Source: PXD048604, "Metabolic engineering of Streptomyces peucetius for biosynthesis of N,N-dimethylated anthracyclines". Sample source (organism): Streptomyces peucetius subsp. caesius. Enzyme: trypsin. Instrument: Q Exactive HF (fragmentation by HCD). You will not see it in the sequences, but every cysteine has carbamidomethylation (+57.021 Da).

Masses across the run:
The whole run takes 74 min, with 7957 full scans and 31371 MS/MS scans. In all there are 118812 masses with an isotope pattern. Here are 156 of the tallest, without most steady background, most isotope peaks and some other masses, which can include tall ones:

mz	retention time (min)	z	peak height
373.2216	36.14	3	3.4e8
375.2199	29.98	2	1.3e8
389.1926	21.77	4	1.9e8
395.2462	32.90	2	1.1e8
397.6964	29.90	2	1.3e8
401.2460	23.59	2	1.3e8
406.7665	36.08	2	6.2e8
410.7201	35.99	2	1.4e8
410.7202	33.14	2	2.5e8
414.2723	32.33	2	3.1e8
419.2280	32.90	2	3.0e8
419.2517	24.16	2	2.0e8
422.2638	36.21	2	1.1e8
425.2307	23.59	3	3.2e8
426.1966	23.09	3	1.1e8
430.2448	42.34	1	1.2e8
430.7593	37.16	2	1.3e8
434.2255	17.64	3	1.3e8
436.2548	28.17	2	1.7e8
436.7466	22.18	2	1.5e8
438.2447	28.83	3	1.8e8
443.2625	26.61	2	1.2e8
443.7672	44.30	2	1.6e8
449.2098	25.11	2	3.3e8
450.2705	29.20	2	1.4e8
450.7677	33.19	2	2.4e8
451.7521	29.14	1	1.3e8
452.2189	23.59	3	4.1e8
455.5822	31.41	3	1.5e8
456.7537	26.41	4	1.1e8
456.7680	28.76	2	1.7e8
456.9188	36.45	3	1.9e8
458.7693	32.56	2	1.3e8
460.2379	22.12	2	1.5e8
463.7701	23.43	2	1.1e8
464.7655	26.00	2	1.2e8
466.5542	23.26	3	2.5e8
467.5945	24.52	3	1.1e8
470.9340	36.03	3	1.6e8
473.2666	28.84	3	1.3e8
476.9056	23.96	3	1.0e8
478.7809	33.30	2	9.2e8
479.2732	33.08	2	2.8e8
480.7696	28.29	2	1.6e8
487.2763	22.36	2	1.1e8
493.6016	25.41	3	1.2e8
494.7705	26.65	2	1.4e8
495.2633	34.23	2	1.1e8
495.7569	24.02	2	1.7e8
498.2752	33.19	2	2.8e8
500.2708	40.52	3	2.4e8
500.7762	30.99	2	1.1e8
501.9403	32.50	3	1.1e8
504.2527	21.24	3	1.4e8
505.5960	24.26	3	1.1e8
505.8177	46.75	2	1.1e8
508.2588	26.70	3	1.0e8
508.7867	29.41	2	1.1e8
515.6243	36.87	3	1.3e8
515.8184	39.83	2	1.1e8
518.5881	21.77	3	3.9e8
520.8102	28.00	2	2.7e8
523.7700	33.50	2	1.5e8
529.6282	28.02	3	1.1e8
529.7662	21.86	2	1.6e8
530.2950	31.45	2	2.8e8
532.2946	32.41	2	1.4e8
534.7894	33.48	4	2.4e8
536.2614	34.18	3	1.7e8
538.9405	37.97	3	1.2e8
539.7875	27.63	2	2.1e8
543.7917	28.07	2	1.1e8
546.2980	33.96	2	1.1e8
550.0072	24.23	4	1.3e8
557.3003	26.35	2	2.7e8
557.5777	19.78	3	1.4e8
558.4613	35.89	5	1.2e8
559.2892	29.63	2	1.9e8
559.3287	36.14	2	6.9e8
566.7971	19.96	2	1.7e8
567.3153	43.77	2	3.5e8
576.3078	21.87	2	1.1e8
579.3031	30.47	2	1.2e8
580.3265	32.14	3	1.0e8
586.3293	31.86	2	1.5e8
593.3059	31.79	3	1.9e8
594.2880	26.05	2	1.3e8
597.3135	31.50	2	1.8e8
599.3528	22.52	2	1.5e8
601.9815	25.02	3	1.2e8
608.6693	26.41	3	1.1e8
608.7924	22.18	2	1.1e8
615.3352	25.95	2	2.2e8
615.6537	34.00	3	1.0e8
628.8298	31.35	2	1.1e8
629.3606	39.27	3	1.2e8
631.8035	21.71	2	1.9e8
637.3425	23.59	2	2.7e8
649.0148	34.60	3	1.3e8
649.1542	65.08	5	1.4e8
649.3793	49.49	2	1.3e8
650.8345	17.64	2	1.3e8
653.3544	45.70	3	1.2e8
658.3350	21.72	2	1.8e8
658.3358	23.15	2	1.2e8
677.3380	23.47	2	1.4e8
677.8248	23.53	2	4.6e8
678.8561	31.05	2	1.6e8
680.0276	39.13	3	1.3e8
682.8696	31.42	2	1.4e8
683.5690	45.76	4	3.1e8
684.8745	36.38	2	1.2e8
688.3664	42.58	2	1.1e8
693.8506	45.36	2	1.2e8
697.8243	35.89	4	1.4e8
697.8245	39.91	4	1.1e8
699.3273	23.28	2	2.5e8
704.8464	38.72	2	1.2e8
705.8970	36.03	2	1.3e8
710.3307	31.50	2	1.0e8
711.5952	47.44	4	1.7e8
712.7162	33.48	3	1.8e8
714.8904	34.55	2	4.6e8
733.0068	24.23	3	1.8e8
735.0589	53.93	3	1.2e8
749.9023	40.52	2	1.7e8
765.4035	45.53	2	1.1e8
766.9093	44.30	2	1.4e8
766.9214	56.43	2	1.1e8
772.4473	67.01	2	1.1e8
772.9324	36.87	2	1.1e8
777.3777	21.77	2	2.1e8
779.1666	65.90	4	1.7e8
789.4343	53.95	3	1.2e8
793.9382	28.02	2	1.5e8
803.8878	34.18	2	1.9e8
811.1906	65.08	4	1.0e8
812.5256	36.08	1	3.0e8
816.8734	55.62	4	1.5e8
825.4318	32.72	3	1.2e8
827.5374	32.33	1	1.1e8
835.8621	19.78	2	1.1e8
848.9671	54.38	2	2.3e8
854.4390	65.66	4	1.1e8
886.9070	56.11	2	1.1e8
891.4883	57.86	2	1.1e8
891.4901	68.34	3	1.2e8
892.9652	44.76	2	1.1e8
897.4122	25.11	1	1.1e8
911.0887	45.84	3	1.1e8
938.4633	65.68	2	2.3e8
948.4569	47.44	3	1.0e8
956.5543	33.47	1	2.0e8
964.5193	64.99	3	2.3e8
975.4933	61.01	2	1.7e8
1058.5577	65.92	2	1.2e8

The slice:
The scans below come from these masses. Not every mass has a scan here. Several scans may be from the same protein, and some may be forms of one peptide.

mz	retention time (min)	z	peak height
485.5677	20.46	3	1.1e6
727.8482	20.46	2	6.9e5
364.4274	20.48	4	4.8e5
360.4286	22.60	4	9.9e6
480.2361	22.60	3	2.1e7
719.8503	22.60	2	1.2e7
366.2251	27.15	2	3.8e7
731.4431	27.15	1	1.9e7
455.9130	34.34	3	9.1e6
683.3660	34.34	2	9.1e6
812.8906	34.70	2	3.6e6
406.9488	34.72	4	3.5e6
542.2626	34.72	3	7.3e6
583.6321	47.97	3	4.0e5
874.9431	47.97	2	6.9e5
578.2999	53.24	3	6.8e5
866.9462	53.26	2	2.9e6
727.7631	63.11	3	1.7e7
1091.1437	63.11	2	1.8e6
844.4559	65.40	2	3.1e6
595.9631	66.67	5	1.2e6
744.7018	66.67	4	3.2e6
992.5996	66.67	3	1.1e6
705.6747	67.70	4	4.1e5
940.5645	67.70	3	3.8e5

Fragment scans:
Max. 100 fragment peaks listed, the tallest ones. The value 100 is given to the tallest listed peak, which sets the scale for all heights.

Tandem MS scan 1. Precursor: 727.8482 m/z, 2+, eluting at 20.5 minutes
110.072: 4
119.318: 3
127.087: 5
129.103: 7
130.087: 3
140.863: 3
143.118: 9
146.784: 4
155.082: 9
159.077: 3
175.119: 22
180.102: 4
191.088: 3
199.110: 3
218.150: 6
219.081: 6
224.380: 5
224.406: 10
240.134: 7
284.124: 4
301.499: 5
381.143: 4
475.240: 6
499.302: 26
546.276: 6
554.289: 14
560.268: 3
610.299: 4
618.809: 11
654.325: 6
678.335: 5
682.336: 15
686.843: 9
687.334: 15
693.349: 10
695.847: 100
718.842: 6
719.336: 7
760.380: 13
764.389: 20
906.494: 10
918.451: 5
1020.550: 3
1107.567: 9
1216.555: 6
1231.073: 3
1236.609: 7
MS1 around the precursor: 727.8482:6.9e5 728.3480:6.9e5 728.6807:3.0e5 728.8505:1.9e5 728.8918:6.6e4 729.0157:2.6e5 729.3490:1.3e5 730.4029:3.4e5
Assignments: imm(H) at 110.072; b2-CH4SO at 155.082; y1 at 175.119; a2 at 191.088; b2 at 219.081; b3-CH4SO at 284.124; y3 at 475.240; y4 at 546.276; y9++ at 554.289; y10-NH3++ at 610.299; y10++ at 618.809; y11++ at 654.325; y5 at 693.349; precursor-CH4SO++ at 695.847; precursor-H2O++ at 718.842; precursor-NH3++ at 719.336; y6 at 764.389; y7 at 906.494; y8 at 1020.550; y9 at 1107.567; y10 at 1236.609
Assignment: M[Oxidation]AESNK[Methyl]AFAHYR
Posterior probability: 0.90
Source protein: Small ribosomal subunit protein uS7 (rpsG, A0ABY6I9Y8)

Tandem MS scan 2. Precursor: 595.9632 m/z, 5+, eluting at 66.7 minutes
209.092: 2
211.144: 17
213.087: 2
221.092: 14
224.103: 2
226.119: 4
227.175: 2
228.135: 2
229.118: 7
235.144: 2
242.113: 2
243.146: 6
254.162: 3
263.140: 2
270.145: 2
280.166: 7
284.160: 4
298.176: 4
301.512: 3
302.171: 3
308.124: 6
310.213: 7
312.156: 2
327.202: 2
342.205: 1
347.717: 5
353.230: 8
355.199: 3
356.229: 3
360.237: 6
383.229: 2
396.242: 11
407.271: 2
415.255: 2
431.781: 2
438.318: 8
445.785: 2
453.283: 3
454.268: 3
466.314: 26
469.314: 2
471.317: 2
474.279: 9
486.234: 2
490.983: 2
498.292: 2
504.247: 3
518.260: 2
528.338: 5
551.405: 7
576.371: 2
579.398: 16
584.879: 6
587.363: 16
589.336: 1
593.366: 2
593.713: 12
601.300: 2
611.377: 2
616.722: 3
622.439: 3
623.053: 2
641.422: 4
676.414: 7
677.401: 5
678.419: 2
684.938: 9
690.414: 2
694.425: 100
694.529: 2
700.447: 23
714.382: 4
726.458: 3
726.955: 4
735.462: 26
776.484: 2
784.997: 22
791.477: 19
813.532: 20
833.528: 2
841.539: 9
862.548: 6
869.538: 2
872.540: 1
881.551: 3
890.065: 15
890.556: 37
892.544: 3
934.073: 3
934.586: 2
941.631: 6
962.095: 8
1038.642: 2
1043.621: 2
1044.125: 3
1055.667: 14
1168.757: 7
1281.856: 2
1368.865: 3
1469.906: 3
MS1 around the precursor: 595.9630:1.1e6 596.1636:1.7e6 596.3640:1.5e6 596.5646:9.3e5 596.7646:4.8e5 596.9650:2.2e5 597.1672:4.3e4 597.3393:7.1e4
Assignments: internal PL at 211.144; internal DP at 213.087; internal YG at 221.092; internal GSP-H2O at 224.103; internal II at 227.175; internal IN at 228.135; internal ID at 229.118; internal VY-CO at 235.144; internal GSP at 242.113; internal NK at 243.146; b2 at 254.162; internal VY at 263.140; internal SPL-H2O at 280.166; internal TSL-H2O at 284.160; internal SPL at 298.176; internal TSL at 302.171; internal YGS at 308.124; internal PVI at 310.213; internal DPV at 312.156; internal IID at 342.205; b6++ at 347.717; b3 at 353.230; internal GSPL at 355.199; internal INK at 356.229; y3 at 360.237; b7++ at 396.242; y7++ at 407.271; internal TSLI at 415.255; a4 at 438.318; b4 at 466.314; internal LINK at 469.314; y8++ at 471.317; y4 at 474.279; internal PLVTS at 498.292; internal PVYGS at 504.247; y9++ at 528.338; a5 at 551.405; y10-NH3++ at 576.371; b5 at 579.398; y10++ at 584.879; y5 at 587.363; y16+++ at 593.713; internal PVYGSP at 601.300; internal PLVTSL at 611.377; y11++ at 641.422; b6-H2O at 676.414; b6-NH3 at 677.401; y12++ at 684.938; b6 at 694.425; y6 at 700.447; y13-H2O++ at 726.458; y13-NH3++ at 726.955; y13++ at 735.462; y14-NH3++ at 776.484; y14++ at 784.997; b7 at 791.477; y7 at 813.532; y15++ at 841.539; a8 at 862.548; b8-H2O at 872.540; y16-NH3++ at 881.551; y16++ at 890.065; b8 at 890.556; y8 at 941.631; y18++ at 962.095; y9-NH3 at 1038.642; y19++ at 1043.621; y19++ isotope at 1044.125; y9 at 1055.667; y10 at 1168.757; y12 at 1368.865; y13 at 1469.906
Assignment: RPVIIDPVYGSPLVTSLINKILLNGKR
Posterior probability: 0.99
Source protein: Small ribosomal subunit protein uS7 (rpsG, A0ABY6I9Y8)

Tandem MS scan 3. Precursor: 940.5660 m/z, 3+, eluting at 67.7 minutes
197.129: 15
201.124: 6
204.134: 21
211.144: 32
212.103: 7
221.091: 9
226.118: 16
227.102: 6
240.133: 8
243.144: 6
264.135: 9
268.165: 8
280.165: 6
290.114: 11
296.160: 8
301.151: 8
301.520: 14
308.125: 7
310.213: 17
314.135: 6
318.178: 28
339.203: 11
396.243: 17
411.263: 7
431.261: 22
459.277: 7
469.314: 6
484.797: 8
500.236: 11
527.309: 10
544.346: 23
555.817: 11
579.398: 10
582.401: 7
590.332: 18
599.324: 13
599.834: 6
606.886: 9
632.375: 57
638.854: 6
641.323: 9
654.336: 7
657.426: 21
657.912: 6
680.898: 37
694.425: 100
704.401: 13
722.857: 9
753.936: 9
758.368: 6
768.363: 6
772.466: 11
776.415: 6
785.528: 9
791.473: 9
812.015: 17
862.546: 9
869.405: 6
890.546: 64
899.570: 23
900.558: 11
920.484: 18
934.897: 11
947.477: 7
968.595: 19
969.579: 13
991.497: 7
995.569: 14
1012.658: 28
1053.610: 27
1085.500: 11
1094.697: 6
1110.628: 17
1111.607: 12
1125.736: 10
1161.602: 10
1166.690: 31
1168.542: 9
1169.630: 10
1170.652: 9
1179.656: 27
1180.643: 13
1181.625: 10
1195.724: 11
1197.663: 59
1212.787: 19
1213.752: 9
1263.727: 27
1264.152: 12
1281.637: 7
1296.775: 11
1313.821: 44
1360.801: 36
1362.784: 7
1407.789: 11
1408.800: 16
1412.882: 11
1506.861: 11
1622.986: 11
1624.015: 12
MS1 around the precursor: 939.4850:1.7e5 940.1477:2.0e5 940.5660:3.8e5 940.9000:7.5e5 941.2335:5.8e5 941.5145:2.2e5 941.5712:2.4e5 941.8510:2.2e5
Relative to scan 2, this peptide measures about 156.10 Da lighter. Recurring here: that scan's b5, b6, b7, b7++ and b8. Shifted by that mass: that scan's y3 to 204.134 (y2 here), y4 to 318.178 (y3 here), y5 to 431.261 (y4 here), y6 to 544.346 (y5 here), y7 to 657.426 (y6 here).
Assignments: internal PV at 197.129; internal VT at 201.124; y2 at 204.134; internal PL at 211.144; internal YG at 221.091; internal NK at 243.144; internal YGS-H2O at 290.114; y3-NH3 at 301.151; internal YGS at 308.125; internal PVI at 310.213; y3 at 318.178; b6-NH3++ at 339.203; b7++ at 396.243; internal PLVT at 411.263; y4 at 431.261; internal LINK at 469.314; b9++ at 527.309; y5 at 544.346; b10++ at 555.817; b5 at 579.398; b11-H2O++ at 590.332; y11++ at 606.886; b12-H2O++ at 638.854; y6 at 657.426; b6 at 694.425; b13++ at 704.401; b14++ at 753.936; y7 at 785.528; b7 at 791.473; y15++ at 812.015; a8 at 862.546; b8 at 890.546; y8 at 899.570; precursor-NH3+++ at 934.897; y9 at 1012.658; b9 at 1053.610; b10 at 1110.628; y10 at 1125.736; b11-H2O at 1179.656; b11-NH3 at 1180.643; y11-NH3 at 1195.724; b11 at 1197.663; y11 at 1212.787; y12-NH3 at 1296.775; y12 at 1313.821; b13 at 1407.789; b13 isotope at 1408.800; y13 at 1412.882; b14 at 1506.861
Assignment: RPVIIDPVYGSPLVTSLINKILLNGK
Posterior probability: 0.99
Source protein: Small ribosomal subunit protein uS7 (rpsG, A0ABY6I9Y8)

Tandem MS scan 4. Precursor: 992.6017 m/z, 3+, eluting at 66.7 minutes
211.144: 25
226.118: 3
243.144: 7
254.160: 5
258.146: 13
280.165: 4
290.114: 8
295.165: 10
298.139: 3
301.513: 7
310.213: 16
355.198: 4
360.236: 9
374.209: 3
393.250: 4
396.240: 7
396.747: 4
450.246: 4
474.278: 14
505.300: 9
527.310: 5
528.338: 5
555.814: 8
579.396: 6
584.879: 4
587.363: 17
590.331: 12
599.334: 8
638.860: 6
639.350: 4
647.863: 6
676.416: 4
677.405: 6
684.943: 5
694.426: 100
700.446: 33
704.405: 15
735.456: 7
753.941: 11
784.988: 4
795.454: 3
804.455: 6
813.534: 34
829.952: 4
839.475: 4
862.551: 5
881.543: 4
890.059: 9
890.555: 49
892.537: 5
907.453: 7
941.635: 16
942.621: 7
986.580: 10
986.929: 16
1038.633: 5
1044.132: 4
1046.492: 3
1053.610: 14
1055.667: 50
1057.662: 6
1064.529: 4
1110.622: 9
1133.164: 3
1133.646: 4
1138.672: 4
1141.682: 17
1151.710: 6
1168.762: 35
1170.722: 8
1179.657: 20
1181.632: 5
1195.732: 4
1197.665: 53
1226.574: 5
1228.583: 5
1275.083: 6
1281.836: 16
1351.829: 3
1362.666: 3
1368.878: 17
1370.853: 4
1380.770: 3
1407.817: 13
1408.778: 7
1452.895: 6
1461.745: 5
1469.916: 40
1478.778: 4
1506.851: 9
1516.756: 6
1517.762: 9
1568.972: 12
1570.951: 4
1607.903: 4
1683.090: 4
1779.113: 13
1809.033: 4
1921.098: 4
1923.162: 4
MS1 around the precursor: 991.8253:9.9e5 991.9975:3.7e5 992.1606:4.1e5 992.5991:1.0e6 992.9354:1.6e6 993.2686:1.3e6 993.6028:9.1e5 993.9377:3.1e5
Same neutral mass as scan 2, at another charge and at about the same time. Shared peaks include scan 2's y10, y10++, y12, y12++, y13, y13++, y14++ and y16++.
Assignments: internal PL at 211.144; internal NK at 243.144; b2 at 254.160; internal PVI at 310.213; internal GSPL at 355.198; y3 at 360.236; b7++ at 396.240; y4 at 474.278; b9++ at 527.310; y9++ at 528.338; b10++ at 555.814; b5 at 579.396; y10++ at 584.879; y5 at 587.363; b11-H2O++ at 590.331; b11++ at 599.334; b12-H2O++ at 638.860; b12-NH3++ at 639.350; b12++ at 647.863; b6-H2O at 676.416; b6-NH3 at 677.405; y12++ at 684.943; b6 at 694.426; y6 at 700.446; b13++ at 704.405; y13++ at 735.456; b14++ at 753.941; y14++ at 784.988; b15-H2O++ at 795.454; b15++ at 804.455; y7 at 813.534; b16-NH3++ at 839.475; a8 at 862.551; y16-NH3++ at 881.543; y16++ at 890.059; b8 at 890.555; y8 at 941.635; precursor-H2O+++ at 986.580; precursor-NH3+++ at 986.929; y9-NH3 at 1038.633; b9 at 1053.610; y9 at 1055.667; b10 at 1110.622; y21-NH3++ at 1133.164; b21++ at 1138.672; y21++ at 1141.682; y10-NH3 at 1151.710; y10 at 1168.762; b11-H2O at 1179.657; b11 at 1197.665; y11 at 1281.836; y12-NH3 at 1351.829; y12 at 1368.878; b13 at 1407.817; y13-NH3 at 1452.895; y13 at 1469.916; b14 at 1506.851; y14 at 1568.972; b15 at 1607.903; y16 at 1779.113; b18 at 1921.098; y18 at 1923.162
Assignment: RPVIIDPVYGSPLVTSLINKILLNGKR
Posterior probability: 0.99
Source protein: Small ribosomal subunit protein uS7 (rpsG, A0ABY6I9Y8)

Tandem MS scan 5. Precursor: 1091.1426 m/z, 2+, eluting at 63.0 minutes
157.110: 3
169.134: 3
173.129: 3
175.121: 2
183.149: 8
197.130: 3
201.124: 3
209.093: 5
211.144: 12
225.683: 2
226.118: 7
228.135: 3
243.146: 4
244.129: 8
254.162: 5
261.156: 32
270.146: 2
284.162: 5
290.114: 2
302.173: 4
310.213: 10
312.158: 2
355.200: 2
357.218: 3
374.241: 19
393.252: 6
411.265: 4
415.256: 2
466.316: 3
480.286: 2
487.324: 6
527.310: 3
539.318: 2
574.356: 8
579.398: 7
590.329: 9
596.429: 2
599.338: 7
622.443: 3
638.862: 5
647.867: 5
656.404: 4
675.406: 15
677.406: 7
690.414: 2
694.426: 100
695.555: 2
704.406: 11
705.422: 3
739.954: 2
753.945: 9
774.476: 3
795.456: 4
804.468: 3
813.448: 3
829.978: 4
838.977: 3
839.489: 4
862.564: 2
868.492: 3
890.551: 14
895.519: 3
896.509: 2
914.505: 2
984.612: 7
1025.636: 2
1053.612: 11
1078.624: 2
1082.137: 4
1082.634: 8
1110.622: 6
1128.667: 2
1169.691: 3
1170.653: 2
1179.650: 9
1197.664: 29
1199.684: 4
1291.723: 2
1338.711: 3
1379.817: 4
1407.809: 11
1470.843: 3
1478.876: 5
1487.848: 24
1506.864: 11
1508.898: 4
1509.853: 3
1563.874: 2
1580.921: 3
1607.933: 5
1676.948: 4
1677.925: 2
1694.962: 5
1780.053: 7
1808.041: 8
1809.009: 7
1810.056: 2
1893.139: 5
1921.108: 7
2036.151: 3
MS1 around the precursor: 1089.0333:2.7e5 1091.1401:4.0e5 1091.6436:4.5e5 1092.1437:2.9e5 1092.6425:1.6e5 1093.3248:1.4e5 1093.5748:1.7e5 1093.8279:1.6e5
Relative to scan 3, the neutral mass is about 638.41 Da lighter. Recurring here: that scan's b8, b9, b10, b11, b13, b13++, b14 and b14++. Moved by the same mass: scan 3's y10 to 487.324 (y4 here), y12 to 675.406 (y6 here), y13 to 774.476 (y7 here).
Assignments: internal PV-CO at 169.134; internal VT-CO at 173.129; internal PL-CO at 183.149; internal PV at 197.130; internal VT at 201.124; internal PL at 211.144; internal IN at 228.135; y2-H2O at 243.146; y2-NH3 at 244.129; b2 at 254.162; y2 at 261.156; internal TSL-H2O at 284.162; internal TSL at 302.173; internal PVI at 310.213; internal DPV at 312.158; internal GSPL at 355.200; y3-NH3 at 357.218; y3 at 374.241; internal PLVT at 411.265; internal TSLI at 415.256; b4 at 466.316; y4 at 487.324; y5 at 574.356; b5 at 579.398; b11-H2O++ at 590.329; b11++ at 599.338; b12-H2O++ at 638.862; b12++ at 647.867; y6 at 675.406; b6-NH3 at 677.406; b6 at 694.426; b13++ at 704.406; b14++ at 753.945; y7 at 774.476; b15-H2O++ at 795.456; b15++ at 804.468; b16-H2O++ at 838.977; b8 at 890.551; b17-H2O++ at 895.519; y9 at 984.612; b9 at 1053.612; precursor-H2O++ at 1082.137; precursor-NH3++ at 1082.634; b10 at 1110.622; y11 at 1128.667; b11-H2O at 1179.650; b11 at 1197.664; y12 at 1291.723; a13 at 1379.817; b13 at 1407.809; y14-NH3 at 1470.843; a14 at 1478.876; y14 at 1487.848; b14 at 1506.864; b15 at 1607.933; b16-H2O at 1676.948; b16-NH3 at 1677.925; b16 at 1694.962; a17 at 1780.053; b17 at 1808.041; a18 at 1893.139; b18 at 1921.108
Assignment: RPVIIDPVYGSPLVTSLINK
Posterior probability: 0.99
Source protein: Small ribosomal subunit protein uS7 (rpsG, A0ABY6I9Y8)

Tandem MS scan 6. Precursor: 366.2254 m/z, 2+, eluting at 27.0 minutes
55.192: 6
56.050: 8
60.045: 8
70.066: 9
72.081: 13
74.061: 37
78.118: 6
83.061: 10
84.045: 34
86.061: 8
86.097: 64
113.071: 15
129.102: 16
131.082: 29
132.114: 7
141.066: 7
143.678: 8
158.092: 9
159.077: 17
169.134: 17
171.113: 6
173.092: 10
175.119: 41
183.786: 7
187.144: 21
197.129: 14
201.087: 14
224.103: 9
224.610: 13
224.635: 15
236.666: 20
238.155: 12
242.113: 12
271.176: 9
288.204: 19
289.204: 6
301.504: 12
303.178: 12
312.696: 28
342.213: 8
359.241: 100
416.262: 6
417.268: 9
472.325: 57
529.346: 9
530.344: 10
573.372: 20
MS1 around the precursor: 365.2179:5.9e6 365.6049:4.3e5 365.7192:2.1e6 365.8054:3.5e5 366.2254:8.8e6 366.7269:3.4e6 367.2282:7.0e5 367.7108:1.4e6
Assignments: imm(S) at 60.045; imm(T) at 74.061; imm(L/I) at 86.097; a2 at 131.082; b2-H2O at 141.066; y1-NH3 at 158.092; b2 at 159.077; y1 at 175.119; y4++ at 236.666; b3-H2O at 242.113; y2-NH3 at 271.176; y2 at 288.204; y3-NH3 at 342.213; y3 at 359.241; y4 at 472.325; y5 at 573.372
Assignment: ASTLALR
Posterior probability: 0.99
Source protein: Small ribosomal subunit protein uS7 (rpsG, A0ABY6I9Y8)

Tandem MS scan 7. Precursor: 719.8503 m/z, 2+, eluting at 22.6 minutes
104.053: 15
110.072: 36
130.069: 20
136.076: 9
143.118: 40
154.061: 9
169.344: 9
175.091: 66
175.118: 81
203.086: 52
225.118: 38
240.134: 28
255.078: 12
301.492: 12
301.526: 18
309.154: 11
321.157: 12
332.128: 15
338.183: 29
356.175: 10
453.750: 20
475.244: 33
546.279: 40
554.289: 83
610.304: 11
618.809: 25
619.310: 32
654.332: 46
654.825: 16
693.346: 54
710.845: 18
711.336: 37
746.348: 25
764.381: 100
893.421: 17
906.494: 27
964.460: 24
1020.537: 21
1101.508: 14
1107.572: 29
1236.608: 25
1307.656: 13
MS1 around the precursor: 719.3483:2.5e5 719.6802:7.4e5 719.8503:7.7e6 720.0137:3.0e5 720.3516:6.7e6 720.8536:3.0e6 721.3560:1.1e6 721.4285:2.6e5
Against scan 1, this peptide measures about 16.00 Da lighter. Shared peaks include that scan's y6, y7, y8, y9, y9++, y10, y10++ and y11++. Shifted by that mass: that scan's b2 to 203.086.
Assignments: imm(M) at 104.053; imm(H) at 110.072; imm(Y) at 136.076; a2 at 175.091; y1 at 175.118; b2 at 203.086; y2-NH3 at 321.157; b3 at 332.128; y2 at 338.183; internal FAH at 356.175; y7++ at 453.750; y3 at 475.244; y4 at 546.279; y9++ at 554.289; y10-NH3++ at 610.304; y10++ at 618.809; y10++ isotope at 619.310; y11++ at 654.332; y5 at 693.346; precursor-H2O++ at 710.845; precursor-NH3++ at 711.336; b7 at 746.348; y6 at 764.381; b8 at 893.421; y7 at 906.494; b9 at 964.460; y8 at 1020.537; b10 at 1101.508; y9 at 1107.572; y10 at 1236.608; y11 at 1307.656
Assignment: MAESNK[Methyl]AFAHYR
Posterior probability: 0.90
Source protein: Small ribosomal subunit protein uS7 (rpsG, A0ABY6I9Y8)

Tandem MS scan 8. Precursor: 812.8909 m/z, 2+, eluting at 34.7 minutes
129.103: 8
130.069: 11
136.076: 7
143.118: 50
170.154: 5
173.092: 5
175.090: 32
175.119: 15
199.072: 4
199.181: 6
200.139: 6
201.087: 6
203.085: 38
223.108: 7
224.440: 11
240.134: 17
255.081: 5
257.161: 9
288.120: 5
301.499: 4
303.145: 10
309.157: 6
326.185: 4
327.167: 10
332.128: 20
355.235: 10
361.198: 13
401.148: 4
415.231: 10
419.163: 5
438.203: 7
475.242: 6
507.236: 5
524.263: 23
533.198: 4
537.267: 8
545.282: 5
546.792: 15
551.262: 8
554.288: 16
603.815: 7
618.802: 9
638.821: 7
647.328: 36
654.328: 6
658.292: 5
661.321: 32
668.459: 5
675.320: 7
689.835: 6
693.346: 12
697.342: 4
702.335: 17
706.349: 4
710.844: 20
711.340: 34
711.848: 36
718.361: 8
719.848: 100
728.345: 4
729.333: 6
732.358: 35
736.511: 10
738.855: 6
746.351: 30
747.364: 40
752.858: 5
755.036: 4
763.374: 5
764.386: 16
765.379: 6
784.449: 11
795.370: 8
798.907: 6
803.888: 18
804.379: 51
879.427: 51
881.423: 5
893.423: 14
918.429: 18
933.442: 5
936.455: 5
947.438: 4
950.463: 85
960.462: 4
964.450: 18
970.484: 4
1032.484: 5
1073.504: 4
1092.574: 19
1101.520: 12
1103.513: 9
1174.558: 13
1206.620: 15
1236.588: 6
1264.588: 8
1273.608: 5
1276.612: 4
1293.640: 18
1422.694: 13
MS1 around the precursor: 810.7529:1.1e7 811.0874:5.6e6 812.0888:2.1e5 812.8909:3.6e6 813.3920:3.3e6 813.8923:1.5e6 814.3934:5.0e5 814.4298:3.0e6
Against scan 7, this peptide measures about 186.08 Da heavier. The peaks in common include that scan's b2, b3, b7, b8, b9 and b10. Moved by the same mass: that scan's y1 to 361.198 (y2 here), y2 to 524.263 (y3 here), y3 to 661.321 (y4 here), y4 to 732.358 (y5 here), y5 to 879.427 (y6 here).
Assignments: imm(Y) at 136.076; internal AE-CO at 173.092; a2 at 175.090; internal AE at 201.087; b2 at 203.085; internal NK[Methyl] at 257.161; internal AES at 288.120; b3 at 332.128; y2 at 361.198; b4-H2O at 401.148; internal SNK[Methyl]A at 415.231; b4 at 419.163; b8-H2O++ at 438.203; y3-NH3 at 507.236; y3 at 524.263; b5 at 533.198; y8++ at 546.792; b10++ at 551.262; y9++ at 603.815; y10-NH3++ at 638.821; y10++ at 647.328; b6-NH3 at 658.292; y4 at 661.321; b6 at 675.320; b12-NH3++ at 702.335; b12++ at 710.844; b12++ isotope at 711.340; y11++ at 711.848; a7 at 718.361; b7-H2O at 728.345; b7-NH3 at 729.333; y5 at 732.358; y12-NH3++ at 738.855; b7 at 746.351; y12++ at 747.364; precursor-H2O++ at 803.888; precursor-NH3++ at 804.379; y6 at 879.427; b8 at 893.423; y7-NH3 at 933.442; a9 at 936.455; b9-NH3 at 947.438; y7 at 950.463; b9 at 964.450; y8 at 1092.574; b10 at 1101.520; y9 at 1206.620; a11 at 1236.588; b11 at 1264.588; y10-NH3 at 1276.612; y10 at 1293.640; y11 at 1422.694
Assignment: MAESNK[Methyl]AFAHYRW
Posterior probability: 0.90
Source protein: Small ribosomal subunit protein uS7 (rpsG, A0ABY6I9Y8)

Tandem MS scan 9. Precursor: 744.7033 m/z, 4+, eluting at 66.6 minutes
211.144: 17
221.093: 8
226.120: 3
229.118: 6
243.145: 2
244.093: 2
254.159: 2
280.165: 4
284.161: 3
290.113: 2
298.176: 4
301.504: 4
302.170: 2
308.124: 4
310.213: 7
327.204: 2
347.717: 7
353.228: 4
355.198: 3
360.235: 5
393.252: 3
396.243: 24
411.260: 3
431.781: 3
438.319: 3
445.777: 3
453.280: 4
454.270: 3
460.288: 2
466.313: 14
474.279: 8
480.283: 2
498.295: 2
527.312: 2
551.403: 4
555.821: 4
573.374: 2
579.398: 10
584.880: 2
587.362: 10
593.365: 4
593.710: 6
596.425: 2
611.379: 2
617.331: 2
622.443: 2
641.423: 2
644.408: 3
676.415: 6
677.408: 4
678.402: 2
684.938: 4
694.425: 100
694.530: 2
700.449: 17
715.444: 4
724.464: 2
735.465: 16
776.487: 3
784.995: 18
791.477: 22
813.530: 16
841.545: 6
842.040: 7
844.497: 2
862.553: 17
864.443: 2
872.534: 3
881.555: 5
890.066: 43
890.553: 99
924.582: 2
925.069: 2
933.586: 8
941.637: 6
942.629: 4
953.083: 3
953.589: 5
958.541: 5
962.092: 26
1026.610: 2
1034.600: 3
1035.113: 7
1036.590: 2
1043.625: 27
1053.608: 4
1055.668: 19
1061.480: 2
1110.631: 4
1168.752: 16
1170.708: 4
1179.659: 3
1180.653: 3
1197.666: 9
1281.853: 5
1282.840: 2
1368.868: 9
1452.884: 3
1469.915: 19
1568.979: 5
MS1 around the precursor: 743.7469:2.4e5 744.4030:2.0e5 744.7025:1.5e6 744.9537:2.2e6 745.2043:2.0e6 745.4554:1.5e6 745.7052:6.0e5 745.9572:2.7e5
The same neutral mass as scan 4, in a different charge state and at about the same time. The peaks in common include that scan's y10++, y12, y12++, y13, y13++, y14, y14++ and y16++.
Assignments: internal PL at 211.144; internal YG at 221.093; internal ID at 229.118; internal NK at 243.145; b2 at 254.159; internal SPL-H2O at 280.165; internal TSL-H2O at 284.161; internal YGS-H2O at 290.113; internal SPL at 298.176; internal TSL at 302.170; internal YGS at 308.124; internal PVI at 310.213; b6++ at 347.717; b3 at 353.228; internal GSPL at 355.198; y3 at 360.235; b7++ at 396.243; internal PLVT at 411.260; a4 at 438.319; b8++ at 445.777; b4 at 466.313; y4 at 474.279; internal PLVTS at 498.295; b9++ at 527.312; a5 at 551.403; b10++ at 555.821; b5 at 579.398; y10++ at 584.880; y5 at 587.362; y16+++ at 593.710; internal PLVTSL at 611.379; y11++ at 641.423; b6-H2O at 676.415; y12++ at 684.938; b6 at 694.425; y6 at 700.449; y13++ at 735.465; y14-NH3++ at 776.487; y14++ at 784.995; b7 at 791.477; y7 at 813.530; y15++ at 841.545; y15++ isotope at 842.040; a8 at 862.553; b8-H2O at 872.534; y16-NH3++ at 881.555; y16++ at 890.066; b8 at 890.553; y17-NH3++ at 925.069; y17++ at 933.586; y18-H2O++ at 953.083; y18-H2O++ isotope at 953.589; y18++ at 962.092; y19-NH3++ at 1035.113; b9-NH3 at 1036.590; y19++ at 1043.625; b9 at 1053.608; y9 at 1055.668; b10 at 1110.631; y10 at 1168.752; b11-H2O at 1179.659; b11-H2O isotope at 1180.653; b11 at 1197.666; y12 at 1368.868; y13-NH3 at 1452.884; y13 at 1469.915; y14 at 1568.979
Assignment: RPVIIDPVYGSPLVTSLINKILLNGKR
Posterior probability: 0.99
Source protein: Small ribosomal subunit protein uS7 (rpsG, A0ABY6I9Y8)
Probable second peptide in the scan: TPGFTGADLSNVLNEAALLTAR, 3+, precursor 744.40. Ions: y4 at 460.288; y5 at 573.374; y6 at 644.408; y7 at 715.444

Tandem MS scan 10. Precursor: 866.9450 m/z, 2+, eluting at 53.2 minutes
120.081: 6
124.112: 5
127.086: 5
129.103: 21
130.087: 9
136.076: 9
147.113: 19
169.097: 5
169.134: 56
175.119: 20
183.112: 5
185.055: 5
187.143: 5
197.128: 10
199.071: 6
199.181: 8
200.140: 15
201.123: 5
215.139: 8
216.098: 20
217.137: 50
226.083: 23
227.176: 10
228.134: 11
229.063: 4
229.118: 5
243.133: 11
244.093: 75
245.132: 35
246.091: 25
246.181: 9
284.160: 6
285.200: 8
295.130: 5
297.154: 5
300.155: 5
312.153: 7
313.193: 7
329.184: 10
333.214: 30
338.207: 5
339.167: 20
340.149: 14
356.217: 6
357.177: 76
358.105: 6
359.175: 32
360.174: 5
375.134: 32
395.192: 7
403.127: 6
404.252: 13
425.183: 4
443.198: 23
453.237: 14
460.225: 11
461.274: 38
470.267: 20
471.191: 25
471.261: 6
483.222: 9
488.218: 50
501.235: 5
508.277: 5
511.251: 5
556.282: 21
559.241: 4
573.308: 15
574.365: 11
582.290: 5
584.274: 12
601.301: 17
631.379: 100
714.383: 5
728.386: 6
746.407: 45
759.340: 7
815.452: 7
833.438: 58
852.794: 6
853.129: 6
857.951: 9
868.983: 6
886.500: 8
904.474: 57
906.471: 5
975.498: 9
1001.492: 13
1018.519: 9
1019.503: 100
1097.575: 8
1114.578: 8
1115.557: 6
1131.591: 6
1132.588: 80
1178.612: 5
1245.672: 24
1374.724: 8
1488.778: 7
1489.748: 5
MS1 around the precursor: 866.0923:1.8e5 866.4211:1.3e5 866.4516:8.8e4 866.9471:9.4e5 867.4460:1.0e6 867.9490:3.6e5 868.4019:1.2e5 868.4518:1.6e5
Assignments: y1-H2O at 129.103; y1-NH3 at 130.087; y1 at 147.113; internal LL-CO at 199.181; internal LD-CO at 201.123; internal EL-CO at 215.139; internal GAS at 216.098; a2 at 217.137; internal NE-H2O at 226.083; internal LL at 227.176; internal GLG at 228.134; internal LD at 229.118; internal EL at 243.133; internal NE at 244.093; b2 at 245.132; internal MN at 246.091; y2 at 246.181; internal LDA at 300.155; internal LGAS at 329.184; y3 at 333.214; internal ELL-H2O at 338.207; internal NEL-H2O at 339.167; internal ELL at 356.217; internal NEL at 357.177; b3 at 359.175; internal MNE at 375.134; y4 at 404.252; a4 at 460.225; y5 at 461.274; b4-NH3 at 471.191; b4 at 488.218; a5 at 573.308; b5-NH3 at 584.274; b5 at 601.301; y7 at 631.379; b6 at 714.383; y8 at 746.407; y9 at 833.438; y10 at 904.474; y11-H2O at 1001.492; y11 at 1019.503; y12-H2O at 1114.578; y12-NH3 at 1115.557; y12 at 1132.588; y13 at 1245.672; y14 at 1374.724
Assignment: LMNELLDASN[Deamidated]GLGASVK
Posterior probability: 0.99
Source protein: Small ribosomal subunit protein uS7 (rpsG, A0ABY6I9Y8)

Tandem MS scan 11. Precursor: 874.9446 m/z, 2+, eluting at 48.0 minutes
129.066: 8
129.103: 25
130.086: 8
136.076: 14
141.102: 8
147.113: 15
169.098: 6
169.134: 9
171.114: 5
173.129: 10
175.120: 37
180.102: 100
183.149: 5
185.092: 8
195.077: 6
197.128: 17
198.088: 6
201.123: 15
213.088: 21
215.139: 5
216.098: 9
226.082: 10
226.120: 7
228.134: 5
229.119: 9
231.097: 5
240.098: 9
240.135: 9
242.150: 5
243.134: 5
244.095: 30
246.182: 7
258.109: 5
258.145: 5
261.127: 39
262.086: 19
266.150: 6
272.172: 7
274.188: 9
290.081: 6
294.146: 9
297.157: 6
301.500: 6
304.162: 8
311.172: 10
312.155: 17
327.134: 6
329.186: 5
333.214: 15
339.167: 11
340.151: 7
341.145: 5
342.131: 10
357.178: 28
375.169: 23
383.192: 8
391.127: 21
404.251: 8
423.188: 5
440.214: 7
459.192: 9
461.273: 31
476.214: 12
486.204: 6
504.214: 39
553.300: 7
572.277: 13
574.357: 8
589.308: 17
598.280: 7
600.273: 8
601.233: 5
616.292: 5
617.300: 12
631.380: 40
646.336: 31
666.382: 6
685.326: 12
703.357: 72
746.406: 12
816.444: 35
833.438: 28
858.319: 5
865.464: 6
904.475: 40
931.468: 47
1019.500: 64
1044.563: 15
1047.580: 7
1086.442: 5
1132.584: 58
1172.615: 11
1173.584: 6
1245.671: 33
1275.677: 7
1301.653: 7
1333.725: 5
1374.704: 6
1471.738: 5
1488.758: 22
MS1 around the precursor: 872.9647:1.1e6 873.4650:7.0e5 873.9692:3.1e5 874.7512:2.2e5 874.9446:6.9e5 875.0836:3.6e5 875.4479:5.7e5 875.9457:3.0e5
Compared with scan 10, the neutral mass is about 16.00 Da heavier. Shared peaks include scan 10's y7, y8, y9, y10, y11, y12, y13 and y14. Moved by the same mass: scan 10's b2 to 261.127, b3 to 375.169, b4 to 504.214, b5 to 617.300.
Assignments: y1-H2O at 129.103; y1-NH3 at 130.086; y1 at 147.113; b2-CH4SO at 197.128; internal GAS-H2O at 198.088; internal GAS at 216.098; internal GLG at 228.134; internal ASV-H2O at 240.135; internal LGA at 242.150; y2 at 246.182; internal ASV at 258.145; b2 at 261.127; b3-CH4SO at 311.172; y3 at 333.214; internal NEL-H2O at 339.167; internal NEL at 357.178; b3 at 375.169; internal M[Oxidation]NE at 391.127; y4 at 404.251; b4-CH4SO at 440.214; y5 at 461.273; a4 at 476.214; b4-H2O at 486.204; b4 at 504.214; b5-CH4SO at 553.300; y6 at 574.357; b5-NH3 at 600.273; b5 at 617.300; y7 at 631.380; b6-CH4SO at 666.382; y8 at 746.406; y9 at 833.438; y10 at 904.475; y11 at 1019.500; y12 at 1132.584; y13 at 1245.671; y14 at 1374.704; y15-NH3 at 1471.738; y15 at 1488.758
Assignment: LM[Oxidation]NELLDASN[Deamidated]GLGASVK
Posterior probability: 0.99
Source protein: Small ribosomal subunit protein uS7 (rpsG, A0ABY6I9Y8)

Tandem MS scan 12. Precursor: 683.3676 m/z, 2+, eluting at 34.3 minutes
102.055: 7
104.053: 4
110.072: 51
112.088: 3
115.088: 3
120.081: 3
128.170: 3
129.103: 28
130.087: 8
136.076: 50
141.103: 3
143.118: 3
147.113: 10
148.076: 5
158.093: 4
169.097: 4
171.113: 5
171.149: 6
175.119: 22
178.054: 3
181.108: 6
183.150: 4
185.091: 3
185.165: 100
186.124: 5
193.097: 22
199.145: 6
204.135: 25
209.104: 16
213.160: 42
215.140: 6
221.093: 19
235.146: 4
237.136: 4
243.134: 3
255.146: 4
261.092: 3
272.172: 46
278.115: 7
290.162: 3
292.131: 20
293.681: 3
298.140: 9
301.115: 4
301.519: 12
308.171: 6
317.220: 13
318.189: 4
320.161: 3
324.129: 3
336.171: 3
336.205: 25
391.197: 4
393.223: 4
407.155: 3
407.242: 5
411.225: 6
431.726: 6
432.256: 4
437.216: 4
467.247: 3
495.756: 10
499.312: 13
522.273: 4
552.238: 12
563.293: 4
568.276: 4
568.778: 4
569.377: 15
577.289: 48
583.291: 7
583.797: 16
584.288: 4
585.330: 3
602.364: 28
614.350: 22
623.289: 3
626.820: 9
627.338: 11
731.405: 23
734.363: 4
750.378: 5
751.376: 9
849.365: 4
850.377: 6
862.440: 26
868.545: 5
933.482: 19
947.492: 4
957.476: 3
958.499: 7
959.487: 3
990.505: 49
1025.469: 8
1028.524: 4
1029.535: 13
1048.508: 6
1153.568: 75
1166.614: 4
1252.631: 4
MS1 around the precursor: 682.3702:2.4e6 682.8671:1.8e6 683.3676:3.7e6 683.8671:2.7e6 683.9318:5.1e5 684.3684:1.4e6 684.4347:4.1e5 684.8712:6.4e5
Assignments: imm(E) at 102.055; imm(M) at 104.053; imm(R-NH3) at 112.088; y1-H2O at 129.103; y1-NH3 at 130.087; imm(Y) at 136.076; internal GL-CO at 143.118; y1 at 147.113; internal GL at 171.113; a2 at 185.165; internal YG-CO at 193.097; b2 at 213.160; internal YG at 221.093; internal ME at 261.092; internal YGA at 292.131; internal VYG at 320.161; internal VYGA at 391.197; y7++ at 431.726; y3 at 432.256; y8++ at 467.247; y9++ at 495.756; y10-H2O++ at 568.276; y10-NH3++ at 568.778; y10++ at 577.289; y5-NH3 at 585.330; y5 at 602.364; y11++ at 626.820; y6 at 731.405; y7 at 862.440; y8 at 933.482; y9 at 990.505; y10 at 1153.568; y11 at 1252.631
Assignment: IVYGAMEGLREK
Posterior probability: 0.99
Source protein: Small ribosomal subunit protein uS7 (rpsG, A0ABY6I9Y8)
Probable second peptide in the scan: VVHADIDPAEIGK, 2+, precursor 682.37. Ions: b2 at 199.145; y2 at 204.135; y3 at 317.220; b3 at 336.205; b4 at 407.242; y6 at 614.350; b7 at 750.378; y10 at 1028.524

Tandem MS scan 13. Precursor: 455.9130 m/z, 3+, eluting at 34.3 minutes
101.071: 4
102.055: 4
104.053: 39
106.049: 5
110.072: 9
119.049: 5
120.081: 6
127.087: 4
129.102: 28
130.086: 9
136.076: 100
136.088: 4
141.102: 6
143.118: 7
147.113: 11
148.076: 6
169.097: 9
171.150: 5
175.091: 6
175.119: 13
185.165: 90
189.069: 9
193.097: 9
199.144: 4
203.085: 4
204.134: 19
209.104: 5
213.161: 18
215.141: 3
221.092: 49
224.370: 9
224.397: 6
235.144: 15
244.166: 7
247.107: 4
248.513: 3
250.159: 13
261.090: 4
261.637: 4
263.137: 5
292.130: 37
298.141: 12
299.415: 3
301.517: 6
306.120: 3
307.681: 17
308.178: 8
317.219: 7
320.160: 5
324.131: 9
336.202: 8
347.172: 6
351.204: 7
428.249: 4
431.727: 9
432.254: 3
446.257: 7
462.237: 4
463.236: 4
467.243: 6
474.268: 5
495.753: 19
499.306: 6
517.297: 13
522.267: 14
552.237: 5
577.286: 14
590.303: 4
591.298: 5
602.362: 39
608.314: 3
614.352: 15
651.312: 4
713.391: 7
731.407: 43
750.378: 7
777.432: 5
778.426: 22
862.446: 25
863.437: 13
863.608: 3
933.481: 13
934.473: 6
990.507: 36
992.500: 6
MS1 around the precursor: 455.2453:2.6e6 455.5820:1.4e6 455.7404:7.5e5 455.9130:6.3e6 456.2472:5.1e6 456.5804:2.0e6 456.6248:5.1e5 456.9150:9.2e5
The same neutral mass as scan 12, at another charge and at about the same time. Shared peaks include that scan's y6, y7, y7++, y8, y8++, y9, y9++ and y10++.
Assignments: imm(E) at 102.055; imm(M) at 104.053; y1-H2O at 129.102; y1-NH3 at 130.086; imm(Y) at 136.076; y1 at 147.113; internal AM-CO at 175.091; a2 at 185.165; internal YG-CO at 193.097; internal AM at 203.085; b2 at 213.161; internal YG at 221.092; internal VY-CO at 235.144; internal ME at 261.090; internal VY at 263.137; internal YGA at 292.130; internal VYG at 320.160; y7++ at 431.727; y3 at 432.254; y8++ at 467.243; y9++ at 495.753; y10++ at 577.286; y5 at 602.362; y6-H2O at 713.391; y6 at 731.407; y7 at 862.446; y8 at 933.481; b9 at 934.473; y9 at 990.507
Assignment: IVYGAMEGLREK
Posterior probability: 0.99
Source protein: Small ribosomal subunit protein uS7 (rpsG, A0ABY6I9Y8)

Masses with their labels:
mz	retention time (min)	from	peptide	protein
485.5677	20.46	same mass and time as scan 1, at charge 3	M[Oxidation]AESNK[Methyl]AFAHYR	rpsG
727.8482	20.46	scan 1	M[Oxidation]AESNK[Methyl]AFAHYR	rpsG
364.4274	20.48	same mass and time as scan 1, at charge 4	M[Oxidation]AESNK[Methyl]AFAHYR	rpsG
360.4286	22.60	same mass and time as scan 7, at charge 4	MAESNK[Methyl]AFAHYR	rpsG
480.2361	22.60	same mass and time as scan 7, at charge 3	MAESNK[Methyl]AFAHYR	rpsG
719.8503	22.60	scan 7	MAESNK[Methyl]AFAHYR	rpsG
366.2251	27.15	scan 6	ASTLALR	rpsG
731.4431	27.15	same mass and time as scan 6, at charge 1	ASTLALR	rpsG
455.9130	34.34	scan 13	IVYGAMEGLREK	rpsG
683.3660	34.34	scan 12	IVYGAMEGLREK	rpsG
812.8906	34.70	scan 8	MAESNK[Methyl]AFAHYRW	rpsG
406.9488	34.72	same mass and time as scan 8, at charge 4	MAESNK[Methyl]AFAHYRW	rpsG
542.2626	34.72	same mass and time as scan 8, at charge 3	MAESNK[Methyl]AFAHYRW	rpsG
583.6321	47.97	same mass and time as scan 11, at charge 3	LM[Oxidation]NELLDASN[Deamidated]GLGASVK	rpsG
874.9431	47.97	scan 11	LM[Oxidation]NELLDASN[Deamidated]GLGASVK	rpsG
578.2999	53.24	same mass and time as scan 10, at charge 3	LMNELLDASN[Deamidated]GLGASVK	rpsG
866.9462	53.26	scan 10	LMNELLDASN[Deamidated]GLGASVK	rpsG
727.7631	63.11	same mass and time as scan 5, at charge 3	RPVIIDPVYGSPLVTSLINK	rpsG
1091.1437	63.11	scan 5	RPVIIDPVYGSPLVTSLINK	rpsG
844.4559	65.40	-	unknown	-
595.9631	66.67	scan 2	RPVIIDPVYGSPLVTSLINKILLNGKR	rpsG
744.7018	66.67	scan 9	RPVIIDPVYGSPLVTSLINKILLNGKR	rpsG
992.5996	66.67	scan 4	RPVIIDPVYGSPLVTSLINKILLNGKR	rpsG
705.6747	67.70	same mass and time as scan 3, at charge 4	RPVIIDPVYGSPLVTSLINKILLNGK	rpsG
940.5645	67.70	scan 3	RPVIIDPVYGSPLVTSLINKILLNGK	rpsG

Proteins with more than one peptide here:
- Scans 1, 2, 3, 4, 5, 6, 7, 8, 9, 10, 11, 12 and 13: 8 peptides of Small ribosomal subunit protein uS7 (rpsG, A0ABY6I9Y8). These scans cover residues 10-36, 42-53, 96-102, 120-136 and 144-156 of its 156 residues.